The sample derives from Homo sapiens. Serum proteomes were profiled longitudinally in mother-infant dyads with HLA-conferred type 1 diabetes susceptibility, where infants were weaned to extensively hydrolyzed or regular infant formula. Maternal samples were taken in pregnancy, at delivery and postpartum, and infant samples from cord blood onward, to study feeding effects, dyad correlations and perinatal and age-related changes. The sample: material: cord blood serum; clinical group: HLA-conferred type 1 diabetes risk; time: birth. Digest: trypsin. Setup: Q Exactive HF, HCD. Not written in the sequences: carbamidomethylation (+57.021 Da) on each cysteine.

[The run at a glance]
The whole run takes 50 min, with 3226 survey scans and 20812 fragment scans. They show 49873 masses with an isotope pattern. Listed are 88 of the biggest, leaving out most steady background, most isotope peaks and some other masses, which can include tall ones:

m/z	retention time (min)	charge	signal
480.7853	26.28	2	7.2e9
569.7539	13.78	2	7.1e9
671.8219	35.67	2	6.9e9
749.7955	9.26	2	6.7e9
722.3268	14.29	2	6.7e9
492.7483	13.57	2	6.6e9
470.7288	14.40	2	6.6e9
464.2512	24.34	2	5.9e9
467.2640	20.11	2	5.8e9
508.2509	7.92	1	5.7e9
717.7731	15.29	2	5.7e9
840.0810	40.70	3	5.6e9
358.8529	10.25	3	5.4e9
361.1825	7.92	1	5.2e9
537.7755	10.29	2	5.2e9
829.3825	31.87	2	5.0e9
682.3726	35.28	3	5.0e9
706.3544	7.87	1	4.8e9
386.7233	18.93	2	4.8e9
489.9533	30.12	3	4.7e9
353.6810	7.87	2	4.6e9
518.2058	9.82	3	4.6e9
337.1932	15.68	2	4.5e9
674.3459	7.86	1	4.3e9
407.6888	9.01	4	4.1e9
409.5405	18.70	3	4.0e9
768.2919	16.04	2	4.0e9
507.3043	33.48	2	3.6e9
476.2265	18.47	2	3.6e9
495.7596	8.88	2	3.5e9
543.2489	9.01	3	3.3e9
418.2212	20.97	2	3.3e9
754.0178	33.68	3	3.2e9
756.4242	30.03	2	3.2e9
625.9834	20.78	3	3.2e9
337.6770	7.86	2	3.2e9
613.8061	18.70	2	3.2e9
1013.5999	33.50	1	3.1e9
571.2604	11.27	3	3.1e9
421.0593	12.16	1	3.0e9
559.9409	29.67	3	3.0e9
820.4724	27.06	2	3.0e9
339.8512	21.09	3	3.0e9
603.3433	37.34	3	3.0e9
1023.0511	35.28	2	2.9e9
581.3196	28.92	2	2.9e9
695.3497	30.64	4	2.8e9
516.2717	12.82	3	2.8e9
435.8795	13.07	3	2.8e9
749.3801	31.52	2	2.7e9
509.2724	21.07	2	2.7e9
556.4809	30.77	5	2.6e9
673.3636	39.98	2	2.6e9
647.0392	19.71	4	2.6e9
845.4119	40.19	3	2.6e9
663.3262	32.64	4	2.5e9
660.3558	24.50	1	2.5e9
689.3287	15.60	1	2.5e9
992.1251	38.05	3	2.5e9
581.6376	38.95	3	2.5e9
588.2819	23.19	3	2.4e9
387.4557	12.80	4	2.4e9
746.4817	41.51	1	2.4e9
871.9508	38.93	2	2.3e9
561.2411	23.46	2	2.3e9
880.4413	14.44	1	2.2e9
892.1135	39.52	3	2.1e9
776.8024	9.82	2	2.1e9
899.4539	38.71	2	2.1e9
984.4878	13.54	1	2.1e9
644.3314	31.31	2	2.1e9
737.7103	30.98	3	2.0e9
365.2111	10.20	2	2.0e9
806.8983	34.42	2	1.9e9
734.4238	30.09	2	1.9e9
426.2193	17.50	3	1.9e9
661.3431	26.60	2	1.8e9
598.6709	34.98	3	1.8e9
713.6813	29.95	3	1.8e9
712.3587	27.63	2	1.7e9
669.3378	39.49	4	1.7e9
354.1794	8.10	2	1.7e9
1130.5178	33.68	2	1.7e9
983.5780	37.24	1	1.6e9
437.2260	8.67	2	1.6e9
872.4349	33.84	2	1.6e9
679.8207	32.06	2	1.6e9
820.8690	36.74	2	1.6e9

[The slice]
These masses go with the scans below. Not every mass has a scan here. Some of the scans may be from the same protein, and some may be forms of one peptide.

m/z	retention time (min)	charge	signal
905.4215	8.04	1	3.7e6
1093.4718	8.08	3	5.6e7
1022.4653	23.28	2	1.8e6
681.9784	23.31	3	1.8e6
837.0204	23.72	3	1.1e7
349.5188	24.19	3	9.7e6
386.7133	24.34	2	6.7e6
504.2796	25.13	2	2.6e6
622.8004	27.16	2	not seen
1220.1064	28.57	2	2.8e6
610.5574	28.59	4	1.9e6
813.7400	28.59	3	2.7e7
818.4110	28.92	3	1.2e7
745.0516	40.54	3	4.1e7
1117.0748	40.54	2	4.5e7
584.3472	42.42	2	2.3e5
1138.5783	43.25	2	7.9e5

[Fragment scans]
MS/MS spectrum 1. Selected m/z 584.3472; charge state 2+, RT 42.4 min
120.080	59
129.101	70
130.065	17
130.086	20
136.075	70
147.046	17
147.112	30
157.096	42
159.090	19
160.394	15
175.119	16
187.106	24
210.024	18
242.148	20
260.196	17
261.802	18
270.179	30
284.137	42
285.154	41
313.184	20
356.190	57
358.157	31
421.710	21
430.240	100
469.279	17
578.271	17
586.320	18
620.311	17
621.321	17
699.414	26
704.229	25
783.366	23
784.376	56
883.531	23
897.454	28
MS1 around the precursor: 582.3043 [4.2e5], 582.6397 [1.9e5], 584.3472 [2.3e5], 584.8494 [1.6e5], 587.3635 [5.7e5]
Proposed sequence: (+43.01)-LQAILGVPWK (90%)
Ion assignments:
mz,ion
147.112,y1
430.240,y3
699.414,y6
883.531,y8
157.096,b1
285.154,b2
356.190,b3
469.279,b4
130.086,y1-NH3
129.101,a1
270.179,int. LGV
284.137,int. PW
313.184,int. QAI
159.090,imm(W)

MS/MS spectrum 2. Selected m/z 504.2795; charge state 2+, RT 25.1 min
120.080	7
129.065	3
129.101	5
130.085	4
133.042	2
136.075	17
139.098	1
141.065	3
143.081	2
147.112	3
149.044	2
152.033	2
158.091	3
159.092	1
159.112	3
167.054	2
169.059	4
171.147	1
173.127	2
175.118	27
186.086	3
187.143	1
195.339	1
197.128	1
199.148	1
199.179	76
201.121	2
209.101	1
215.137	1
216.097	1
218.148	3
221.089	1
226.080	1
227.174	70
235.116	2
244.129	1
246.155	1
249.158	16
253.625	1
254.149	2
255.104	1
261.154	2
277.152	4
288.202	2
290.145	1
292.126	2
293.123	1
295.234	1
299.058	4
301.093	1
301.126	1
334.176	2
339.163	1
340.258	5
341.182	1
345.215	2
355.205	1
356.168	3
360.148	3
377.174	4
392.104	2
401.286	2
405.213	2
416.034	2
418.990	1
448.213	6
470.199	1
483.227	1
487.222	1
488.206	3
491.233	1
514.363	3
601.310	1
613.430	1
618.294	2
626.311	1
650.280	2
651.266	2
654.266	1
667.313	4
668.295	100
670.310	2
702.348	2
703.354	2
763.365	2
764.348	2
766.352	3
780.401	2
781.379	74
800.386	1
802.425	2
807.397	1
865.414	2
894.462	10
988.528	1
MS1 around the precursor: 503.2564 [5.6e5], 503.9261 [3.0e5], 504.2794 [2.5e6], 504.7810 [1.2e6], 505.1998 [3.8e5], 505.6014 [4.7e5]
Proposed sequence: LLIYGASS(+27.99)R (80%); else LLIYGAS(+27.99)SR (5%)
The peaks do not settle the modification site.
Ion assignments, assuming the first:
mz,ion
175.118,y1
290.145,y2
377.174,y3
448.213,y4
668.295,y6
781.379,y7
894.462,y8
227.174,b2
340.258,b3
158.091,y1-NH3
360.148,y3-NH3
216.097,y4-NH3 2+
487.222,y5-H2O
488.206,y5-NH3
650.280,y6-H2O
651.266,y6-NH3
763.365,y7-H2O
764.348,y7-NH3
199.179,a2
129.065,int. GA
221.089,int. YG
249.158,int. IY-CO
277.152,int. IY
292.126,int. YGA
334.176,int. IYG
405.213,int. IYGA
136.075,imm(Y)

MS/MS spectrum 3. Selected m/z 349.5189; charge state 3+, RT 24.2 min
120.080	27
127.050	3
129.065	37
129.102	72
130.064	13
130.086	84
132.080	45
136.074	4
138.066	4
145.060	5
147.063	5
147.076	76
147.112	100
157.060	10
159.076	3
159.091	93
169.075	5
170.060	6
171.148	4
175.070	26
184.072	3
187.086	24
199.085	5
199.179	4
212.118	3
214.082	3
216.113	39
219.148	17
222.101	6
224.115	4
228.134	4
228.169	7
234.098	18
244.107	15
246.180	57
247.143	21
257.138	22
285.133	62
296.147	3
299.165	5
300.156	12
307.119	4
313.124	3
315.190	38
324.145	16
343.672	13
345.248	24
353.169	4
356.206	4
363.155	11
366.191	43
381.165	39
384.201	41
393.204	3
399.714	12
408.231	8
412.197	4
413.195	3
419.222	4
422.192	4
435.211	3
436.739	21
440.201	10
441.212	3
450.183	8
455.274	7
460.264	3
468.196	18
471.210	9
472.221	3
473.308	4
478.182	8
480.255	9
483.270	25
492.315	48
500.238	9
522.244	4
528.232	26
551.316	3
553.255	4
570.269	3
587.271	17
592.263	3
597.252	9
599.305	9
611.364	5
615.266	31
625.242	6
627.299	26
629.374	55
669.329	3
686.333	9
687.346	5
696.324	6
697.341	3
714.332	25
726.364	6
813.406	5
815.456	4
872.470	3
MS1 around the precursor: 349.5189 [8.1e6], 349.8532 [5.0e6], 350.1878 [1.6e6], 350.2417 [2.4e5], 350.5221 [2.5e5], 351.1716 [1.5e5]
Proposed sequence: SSGWHFVVK (99%)
Ion assignments:
mz,ion
147.112,y1
246.180,y2
345.248,y3
492.315,y4
629.374,y5
315.190,y5 2+
815.456,y6
408.231,y6 2+
872.470,y7
436.739,y7 2+
480.255,y8 2+
175.070,b2
129.102,y1-H2O
130.086,y1-NH3
228.169,y2-H2O
399.714,y6-NH3 2+
157.060,b2-H2O
214.082,b3-H2O
147.076,a2
127.050,int. SG-H2O
145.060,int. SG
216.113,int. GW-CO
219.148,int. FV-CO
244.107,int. GW
247.143,int. FV
257.138,int. HF-CO
285.133,int. HF
296.147,int. WH-CO
324.145,int. WH
381.165,int. GWH
384.201,int. HFV
468.196,int. SGWH
471.210,int. WHF
483.270,int. HFVV
528.232,int. GWHF
120.080,imm(F)
159.091,imm(W)

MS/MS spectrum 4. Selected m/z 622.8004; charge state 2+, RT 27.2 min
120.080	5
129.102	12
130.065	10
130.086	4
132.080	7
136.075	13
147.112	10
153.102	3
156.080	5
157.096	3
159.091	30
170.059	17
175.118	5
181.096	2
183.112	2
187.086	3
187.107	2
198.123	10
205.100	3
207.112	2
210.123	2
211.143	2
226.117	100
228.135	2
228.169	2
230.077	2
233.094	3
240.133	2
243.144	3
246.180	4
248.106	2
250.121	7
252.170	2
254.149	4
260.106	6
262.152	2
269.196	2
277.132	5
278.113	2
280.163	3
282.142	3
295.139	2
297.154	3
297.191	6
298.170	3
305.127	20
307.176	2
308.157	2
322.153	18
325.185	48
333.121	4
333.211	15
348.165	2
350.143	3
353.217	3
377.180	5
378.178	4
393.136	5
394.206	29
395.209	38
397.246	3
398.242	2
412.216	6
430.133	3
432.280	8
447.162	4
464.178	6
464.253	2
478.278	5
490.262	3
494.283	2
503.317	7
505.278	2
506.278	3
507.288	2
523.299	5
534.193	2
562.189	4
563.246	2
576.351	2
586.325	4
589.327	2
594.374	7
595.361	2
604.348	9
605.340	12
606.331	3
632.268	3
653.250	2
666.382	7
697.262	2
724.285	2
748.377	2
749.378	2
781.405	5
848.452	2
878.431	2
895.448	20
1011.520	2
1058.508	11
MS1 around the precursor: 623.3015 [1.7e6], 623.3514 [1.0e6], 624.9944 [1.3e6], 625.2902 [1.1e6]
Proposed sequence: WYNDYAVSVK (99%)
Ion assignments:
mz,ion
147.112,y1
246.180,y2
333.211,y3
432.280,y4
503.317,y5
666.382,y6
781.405,y7
895.448,y8
1058.508,y9
129.102,y1-H2O
130.086,y1-NH3
228.169,y2-H2O
447.162,b3-NH3
562.189,b4-NH3
322.153,a2
393.136,int. YND
464.178,int. NDYA
136.075,imm(Y)
159.091,imm(W)

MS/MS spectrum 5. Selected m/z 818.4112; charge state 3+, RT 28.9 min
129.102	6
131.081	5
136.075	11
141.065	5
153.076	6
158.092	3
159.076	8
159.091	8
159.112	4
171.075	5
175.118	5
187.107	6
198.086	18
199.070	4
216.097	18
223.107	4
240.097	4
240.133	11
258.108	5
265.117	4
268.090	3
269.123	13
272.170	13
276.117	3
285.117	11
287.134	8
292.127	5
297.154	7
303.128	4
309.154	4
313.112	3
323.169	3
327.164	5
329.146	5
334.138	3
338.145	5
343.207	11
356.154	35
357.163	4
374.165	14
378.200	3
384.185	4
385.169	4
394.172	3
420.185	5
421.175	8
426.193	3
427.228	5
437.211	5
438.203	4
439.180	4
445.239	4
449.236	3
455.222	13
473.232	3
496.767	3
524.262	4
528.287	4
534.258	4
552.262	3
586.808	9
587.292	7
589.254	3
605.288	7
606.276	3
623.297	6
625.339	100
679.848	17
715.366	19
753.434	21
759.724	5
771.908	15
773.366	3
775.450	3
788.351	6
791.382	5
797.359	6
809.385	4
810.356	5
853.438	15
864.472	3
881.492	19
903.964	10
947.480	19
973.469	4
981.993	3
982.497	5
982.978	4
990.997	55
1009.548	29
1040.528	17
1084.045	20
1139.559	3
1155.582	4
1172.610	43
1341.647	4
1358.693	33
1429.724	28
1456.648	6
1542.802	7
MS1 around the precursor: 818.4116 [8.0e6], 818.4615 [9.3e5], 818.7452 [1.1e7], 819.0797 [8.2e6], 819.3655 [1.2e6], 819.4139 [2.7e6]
Proposed sequence: no peptide assigned

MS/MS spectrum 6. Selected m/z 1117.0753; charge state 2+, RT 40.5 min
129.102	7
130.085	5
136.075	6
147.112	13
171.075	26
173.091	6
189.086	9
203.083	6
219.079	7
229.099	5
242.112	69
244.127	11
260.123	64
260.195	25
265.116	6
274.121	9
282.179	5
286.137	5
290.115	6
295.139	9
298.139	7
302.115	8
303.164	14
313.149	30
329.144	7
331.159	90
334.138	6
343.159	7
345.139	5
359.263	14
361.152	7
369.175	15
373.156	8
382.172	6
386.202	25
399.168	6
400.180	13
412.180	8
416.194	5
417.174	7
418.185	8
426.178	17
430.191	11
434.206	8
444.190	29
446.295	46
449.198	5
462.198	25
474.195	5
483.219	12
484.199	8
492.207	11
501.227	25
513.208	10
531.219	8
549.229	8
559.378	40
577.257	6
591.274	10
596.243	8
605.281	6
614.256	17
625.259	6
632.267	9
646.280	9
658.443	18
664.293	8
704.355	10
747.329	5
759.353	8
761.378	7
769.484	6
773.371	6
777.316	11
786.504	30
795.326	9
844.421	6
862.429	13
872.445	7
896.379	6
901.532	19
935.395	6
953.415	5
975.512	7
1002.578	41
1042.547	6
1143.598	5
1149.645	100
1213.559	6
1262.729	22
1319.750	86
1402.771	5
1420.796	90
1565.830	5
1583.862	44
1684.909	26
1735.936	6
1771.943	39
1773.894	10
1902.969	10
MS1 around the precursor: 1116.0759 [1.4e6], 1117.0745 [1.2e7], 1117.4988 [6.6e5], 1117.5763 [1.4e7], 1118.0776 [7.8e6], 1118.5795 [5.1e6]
Proposed sequence: STAAMSTYTGIFTDQVLSVLK (99%)
Ion assignments:
mz,ion
147.112,y1
260.195,y2
359.263,y3
446.295,y4
559.378,y5
658.443,y6
786.504,y7
901.532,y8
1002.578,y9
1149.645,y10
1262.729,y11
1319.750,y12
1420.796,y13
1583.862,y14
1684.909,y15
1771.943,y16
1902.969,y17
189.086,b2
260.123,b3
331.159,b4
462.198,b5
549.229,b6
129.102,y1-H2O
130.085,y1-NH3
769.484,y7-NH3
171.075,b2-H2O
242.112,b3-H2O
313.149,b4-H2O
444.190,b5-H2O
531.219,b6-H2O
632.267,b7-H2O
795.326,b8-H2O
896.379,b9-H2O
1213.559,b12-H2O
303.164,a4
434.206,a5
173.091,int. TA
203.083,int. AM
219.079,int. MS
244.127,int. TAA
265.116,int. TY
274.121,int. AAM
290.115,int. AMS
343.159,int. DQV
345.139,int. TDQ
361.152,int. AAMS
492.207,int. FTDQ
136.075,imm(Y)

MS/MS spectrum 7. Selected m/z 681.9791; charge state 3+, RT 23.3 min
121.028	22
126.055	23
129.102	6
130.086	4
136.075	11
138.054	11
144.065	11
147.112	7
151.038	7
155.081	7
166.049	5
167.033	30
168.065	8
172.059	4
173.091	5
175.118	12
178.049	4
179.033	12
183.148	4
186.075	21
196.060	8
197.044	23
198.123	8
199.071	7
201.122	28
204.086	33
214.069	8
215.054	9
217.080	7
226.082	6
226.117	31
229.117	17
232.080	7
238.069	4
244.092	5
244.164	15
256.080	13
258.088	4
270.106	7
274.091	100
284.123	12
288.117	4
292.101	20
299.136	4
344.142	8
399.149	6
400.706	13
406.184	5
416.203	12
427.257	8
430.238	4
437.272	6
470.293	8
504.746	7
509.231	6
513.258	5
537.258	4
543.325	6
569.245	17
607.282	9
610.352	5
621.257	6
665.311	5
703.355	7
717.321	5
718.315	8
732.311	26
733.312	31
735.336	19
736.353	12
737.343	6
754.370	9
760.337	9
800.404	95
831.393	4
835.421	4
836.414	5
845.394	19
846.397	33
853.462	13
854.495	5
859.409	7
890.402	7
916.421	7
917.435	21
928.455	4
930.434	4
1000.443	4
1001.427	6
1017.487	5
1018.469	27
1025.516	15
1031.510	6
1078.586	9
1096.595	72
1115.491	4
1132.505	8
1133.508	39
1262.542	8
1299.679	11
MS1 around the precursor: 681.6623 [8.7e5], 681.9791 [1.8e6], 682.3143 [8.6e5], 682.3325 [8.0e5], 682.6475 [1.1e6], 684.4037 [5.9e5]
Proposed sequence: ENPLT(+947.32)QAVPK (90%)
Ion assignments:
mz,ion
147.112,y1
244.164,y2
427.257,y8 2+
244.092,b2
754.370,b7
129.102,y1-H2O
130.086,y1-NH3
226.082,b2-H2O
537.258,b5-H2O
736.353,b7-H2O
737.343,b7-NH3
835.421,b8-H2O
836.414,b8-NH3
138.054,HexNAc fragment
144.065,HexNAc fragment
168.065,HexNAc-2H2O
186.075,HexNAc-H2O
204.086,HexNAc
274.091,NeuAc-H2O
292.101,NeuAc
1096.595,Y0
1299.679,Y1
610.352,int. PLTQAV

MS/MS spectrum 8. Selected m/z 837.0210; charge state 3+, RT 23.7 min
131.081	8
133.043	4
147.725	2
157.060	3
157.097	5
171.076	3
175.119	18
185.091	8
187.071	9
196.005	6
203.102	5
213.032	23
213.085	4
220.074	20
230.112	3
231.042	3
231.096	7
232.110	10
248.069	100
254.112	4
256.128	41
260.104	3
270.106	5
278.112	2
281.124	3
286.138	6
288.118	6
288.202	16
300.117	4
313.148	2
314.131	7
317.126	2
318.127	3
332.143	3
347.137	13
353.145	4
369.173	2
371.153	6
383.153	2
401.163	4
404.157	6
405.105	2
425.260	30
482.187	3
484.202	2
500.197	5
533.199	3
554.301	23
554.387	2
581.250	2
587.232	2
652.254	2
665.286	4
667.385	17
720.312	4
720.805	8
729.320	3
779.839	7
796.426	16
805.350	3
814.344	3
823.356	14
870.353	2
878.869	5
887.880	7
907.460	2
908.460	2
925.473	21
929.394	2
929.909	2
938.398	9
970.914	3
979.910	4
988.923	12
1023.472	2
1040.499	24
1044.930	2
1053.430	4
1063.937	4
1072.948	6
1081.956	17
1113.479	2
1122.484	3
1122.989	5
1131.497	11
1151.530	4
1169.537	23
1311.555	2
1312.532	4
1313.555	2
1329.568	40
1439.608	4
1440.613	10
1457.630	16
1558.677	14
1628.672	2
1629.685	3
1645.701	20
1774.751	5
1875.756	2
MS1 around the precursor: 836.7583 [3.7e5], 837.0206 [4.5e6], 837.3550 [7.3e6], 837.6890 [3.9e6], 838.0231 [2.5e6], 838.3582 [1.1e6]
Proposed sequence: SCVGETTESTQCEDEELEHLR (99%)
Ion assignments:
mz,ion
175.119,y1
288.202,y2
425.260,y3
554.301,y4
667.385,y5
796.426,y6
925.473,y7
1040.499,y8
1169.537,y9
1329.568,y10
665.286,y10 2+
1457.630,y11
729.320,y11 2+
1558.677,y12
779.839,y12 2+
1645.701,y13
823.356,y13 2+
1774.751,y14
887.880,y14 2+
938.398,y15 2+
988.923,y16 2+
1081.956,y18 2+
1131.497,y19 2+
248.069,b2
347.137,b3
404.157,b4
533.199,b5
907.460,y7-H2O
1023.472,y8-NH3
1151.530,y9-H2O
1311.555,y10-H2O
1312.532,y10-NH3
1439.608,y11-H2O
1440.613,y11-NH3
720.312,y11-H2O 2+
720.805,y11-NH3 2+
1628.672,y13-NH3
814.344,y13-H2O 2+
878.869,y14-H2O 2+
929.394,y15-H2O 2+
979.910,y16-H2O 2+
1044.930,y17-NH3 2+
1072.948,y18-H2O 2+
1122.484,y19-H2O 2+
1122.989,y19-NH3 2+
220.074,a2
157.097,int. VG
185.091,int. TT-H2O
187.071,int. GE
203.102,int. TT
213.085,int. ET-H2O
230.112,int. TQ
231.096,int. ET
232.110,int. CV-CO
260.104,int. CV
270.106,int. GET-H2O
286.138,int. VGE
288.118,int. GET
300.117,int. TES-H2O
314.131,int. ETT-H2O
317.126,int. CVG
318.127,int. TES
332.143,int. ETT
405.105,int. CED
133.043,imm(C(cam))
908.460,y7-H2O isotope
1629.685,y13-NH3 isotope

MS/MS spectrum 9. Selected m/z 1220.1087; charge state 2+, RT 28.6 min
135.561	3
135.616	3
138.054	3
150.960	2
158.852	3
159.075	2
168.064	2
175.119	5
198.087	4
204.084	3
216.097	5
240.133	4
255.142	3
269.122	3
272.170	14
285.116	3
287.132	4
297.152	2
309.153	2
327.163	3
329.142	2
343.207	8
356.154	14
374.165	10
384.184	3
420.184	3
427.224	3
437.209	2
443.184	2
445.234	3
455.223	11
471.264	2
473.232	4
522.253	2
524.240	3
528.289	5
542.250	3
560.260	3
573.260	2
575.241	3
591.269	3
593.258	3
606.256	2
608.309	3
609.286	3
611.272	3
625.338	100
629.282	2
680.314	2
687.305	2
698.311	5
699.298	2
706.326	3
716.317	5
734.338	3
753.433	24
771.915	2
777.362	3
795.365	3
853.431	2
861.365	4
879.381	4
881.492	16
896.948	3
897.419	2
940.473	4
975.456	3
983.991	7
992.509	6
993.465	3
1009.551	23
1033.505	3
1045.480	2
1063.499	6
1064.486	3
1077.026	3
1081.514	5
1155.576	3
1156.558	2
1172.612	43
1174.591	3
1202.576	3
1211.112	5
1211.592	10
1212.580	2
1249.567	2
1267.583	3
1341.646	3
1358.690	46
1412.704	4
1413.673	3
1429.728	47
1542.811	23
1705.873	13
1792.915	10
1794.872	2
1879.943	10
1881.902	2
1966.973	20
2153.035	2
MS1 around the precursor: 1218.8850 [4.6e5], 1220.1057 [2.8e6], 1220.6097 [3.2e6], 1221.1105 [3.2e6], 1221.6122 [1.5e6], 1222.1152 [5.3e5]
Proposed sequence: ASQSVSSSYLAWYQQKPGQAPR (99%)
Ion assignments:
mz,ion
175.119,y1
272.170,y2
343.207,y3
471.264,y4
528.289,y5
625.338,y6
753.433,y7
881.492,y8
1009.551,y9
1172.612,y10
1358.690,y11
1429.728,y12
1542.811,y13
771.915,y13 2+
1705.873,y14
853.431,y14 2+
1792.915,y15
896.948,y15 2+
1879.943,y16
940.473,y16 2+
1966.973,y17
983.991,y17 2+
2153.035,y19
1077.026,y19 2+
159.075,b2
287.132,b3
374.165,b4
473.232,b5
560.260,b6
734.338,b8
1081.514,b11
1267.583,b12
255.142,y2-NH3
608.309,y6-NH3
992.509,y9-NH3
1155.576,y10-NH3
1341.646,y11-NH3
1412.704,y12-NH3
269.122,b3-H2O
356.154,b4-H2O
455.223,b5-H2O
542.250,b6-H2O
629.282,b7-H2O
716.317,b8-H2O
879.381,b9-H2O
1063.499,b11-H2O
1064.486,b11-NH3
1249.567,b12-H2O
1211.112,parent-H2O 2+
1211.592,parent-NH3 2+
198.087,int. SQ-H2O
216.097,int. SQ
297.152,int. QAP
420.184,int. YQQ

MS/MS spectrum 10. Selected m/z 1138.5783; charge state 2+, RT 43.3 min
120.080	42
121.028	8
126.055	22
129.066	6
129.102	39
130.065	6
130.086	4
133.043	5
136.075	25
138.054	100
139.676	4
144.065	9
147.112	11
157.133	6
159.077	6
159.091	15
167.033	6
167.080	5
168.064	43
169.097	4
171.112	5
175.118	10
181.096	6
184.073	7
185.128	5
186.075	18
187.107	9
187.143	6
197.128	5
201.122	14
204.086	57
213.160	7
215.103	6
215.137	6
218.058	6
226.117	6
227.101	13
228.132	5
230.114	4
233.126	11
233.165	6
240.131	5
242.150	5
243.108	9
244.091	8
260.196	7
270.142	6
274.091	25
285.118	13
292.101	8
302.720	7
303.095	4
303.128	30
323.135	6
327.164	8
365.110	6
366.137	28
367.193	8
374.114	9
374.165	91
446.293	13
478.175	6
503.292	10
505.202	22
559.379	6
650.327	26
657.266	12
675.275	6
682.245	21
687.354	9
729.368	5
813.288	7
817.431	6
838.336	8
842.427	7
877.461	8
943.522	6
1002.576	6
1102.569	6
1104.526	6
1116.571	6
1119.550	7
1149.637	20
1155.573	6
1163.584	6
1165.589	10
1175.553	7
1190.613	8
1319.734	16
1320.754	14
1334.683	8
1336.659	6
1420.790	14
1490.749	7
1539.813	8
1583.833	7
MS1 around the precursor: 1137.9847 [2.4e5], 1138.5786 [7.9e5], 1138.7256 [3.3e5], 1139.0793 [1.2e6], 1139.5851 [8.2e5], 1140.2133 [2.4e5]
Compared with scan 6, the neutral mass is about 43.01 Da heavier. Shared peaks include that scan's y2, y4, y5, y9, y10, y12, y13 and y14. Shifted by that mass: that scan's b3 to 303.128, b4 to 374.165, b5 to 505.202.
Proposed sequence: (+43.01)-STAAMSTYTGIFTDQVLSVLK (85%)
Ion assignments:
mz,ion
147.112,y1
260.196,y2
446.293,y4
559.379,y5
1002.576,y9
1149.637,y10
1319.734,y12
1420.790,y13
1583.833,y14
303.128,b3
374.165,b4
505.202,b5
129.102,y1-H2O
130.086,y1-NH3
877.461,y16-H2O 2+
285.118,b3-H2O
675.275,b7-H2O
838.336,b8-H2O
120.080,imm(F)
136.075,imm(Y)

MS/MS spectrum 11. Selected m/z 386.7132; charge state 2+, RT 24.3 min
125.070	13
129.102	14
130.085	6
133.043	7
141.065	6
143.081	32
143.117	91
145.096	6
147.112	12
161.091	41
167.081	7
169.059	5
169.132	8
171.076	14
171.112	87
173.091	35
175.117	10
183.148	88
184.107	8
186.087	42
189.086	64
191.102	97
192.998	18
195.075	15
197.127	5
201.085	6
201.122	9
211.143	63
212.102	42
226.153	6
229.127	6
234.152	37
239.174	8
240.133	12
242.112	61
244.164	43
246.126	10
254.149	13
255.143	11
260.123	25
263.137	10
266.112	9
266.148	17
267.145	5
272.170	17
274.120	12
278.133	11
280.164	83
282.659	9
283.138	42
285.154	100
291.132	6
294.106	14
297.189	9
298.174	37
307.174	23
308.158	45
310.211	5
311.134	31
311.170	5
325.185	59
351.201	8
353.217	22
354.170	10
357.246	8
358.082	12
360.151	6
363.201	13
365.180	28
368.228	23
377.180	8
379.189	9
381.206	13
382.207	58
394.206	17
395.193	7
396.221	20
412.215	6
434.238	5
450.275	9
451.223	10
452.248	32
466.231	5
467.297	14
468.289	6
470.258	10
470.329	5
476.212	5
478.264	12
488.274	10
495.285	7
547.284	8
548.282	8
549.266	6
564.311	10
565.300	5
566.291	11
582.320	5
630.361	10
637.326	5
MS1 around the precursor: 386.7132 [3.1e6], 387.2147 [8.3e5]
Proposed sequence: VANPLSTA (95%)
Ion assignments:
mz,ion
191.102,y2
278.133,y3
488.274,y5
171.112,b2
285.154,b3
382.207,b4
495.285,b5
582.320,b6
173.091,y2-H2O
260.123,y3-H2O
470.258,y5-H2O
267.145,b3-H2O
365.180,b4-NH3
478.264,b5-NH3
564.311,b6-H2O
565.300,b6-NH3
143.117,a2
467.297,a5
280.164,int. PLS-H2O
283.138,int. ANP
298.174,int. PLS
325.185,int. NPL
396.221,int. ANPL
412.215,int. NPLS

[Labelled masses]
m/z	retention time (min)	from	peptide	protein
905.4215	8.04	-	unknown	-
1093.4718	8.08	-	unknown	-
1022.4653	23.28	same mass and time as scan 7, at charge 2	ENPLT(+947.32)QAVPK	C7
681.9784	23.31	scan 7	ENPLT(+947.32)QAVPK	C7
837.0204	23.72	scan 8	SCVGETTESTQCEDEELEHLR	C7
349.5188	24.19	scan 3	SSGWHFVVK	C7
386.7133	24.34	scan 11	VANPLSTA	AGT
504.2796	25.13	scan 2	LLIYGASS(+27.99)R (site uncertain)	IGKV3-20
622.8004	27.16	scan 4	WYNDYAVSVK	IGHV6-1
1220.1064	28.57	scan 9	ASQSVSSSYLAWYQQKPGQAPR	IGKV3-20
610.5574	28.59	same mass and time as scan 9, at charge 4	ASQSVSSSYLAWYQQKPGQAPR	IGKV3-20
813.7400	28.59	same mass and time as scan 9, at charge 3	ASQSVSSSYLAWYQQKPGQAPR	IGKV3-20
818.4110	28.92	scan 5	unknown	-
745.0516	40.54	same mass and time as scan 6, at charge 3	STAAMSTYTGIFTDQVLSVLK	APOC2
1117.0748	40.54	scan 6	STAAMSTYTGIFTDQVLSVLK	APOC2
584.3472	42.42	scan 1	(+43.01)-LQAILGVPWK	AGT
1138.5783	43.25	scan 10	(+43.01)-STAAMSTYTGIFTDQVLSVLK	APOC2

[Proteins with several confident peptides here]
- Scans 1 and 11: 2 peptides of Angiotensinogen (AGT, P01019). These scans cover residues 149-158 and 469-476 of its 476 residues.
- Scans 2 and 9: 2 peptides of Immunoglobulin kappa variable 3-20 (IGKV3-20, P01619). These scans cover residues 45-75 of its 116 residues.
- Scans 3, 7 and 8: 3 peptides of Complement component C7 (C7, P10643). These scans cover residues 339-347, 534-554 and 692-701 of its 843 residues.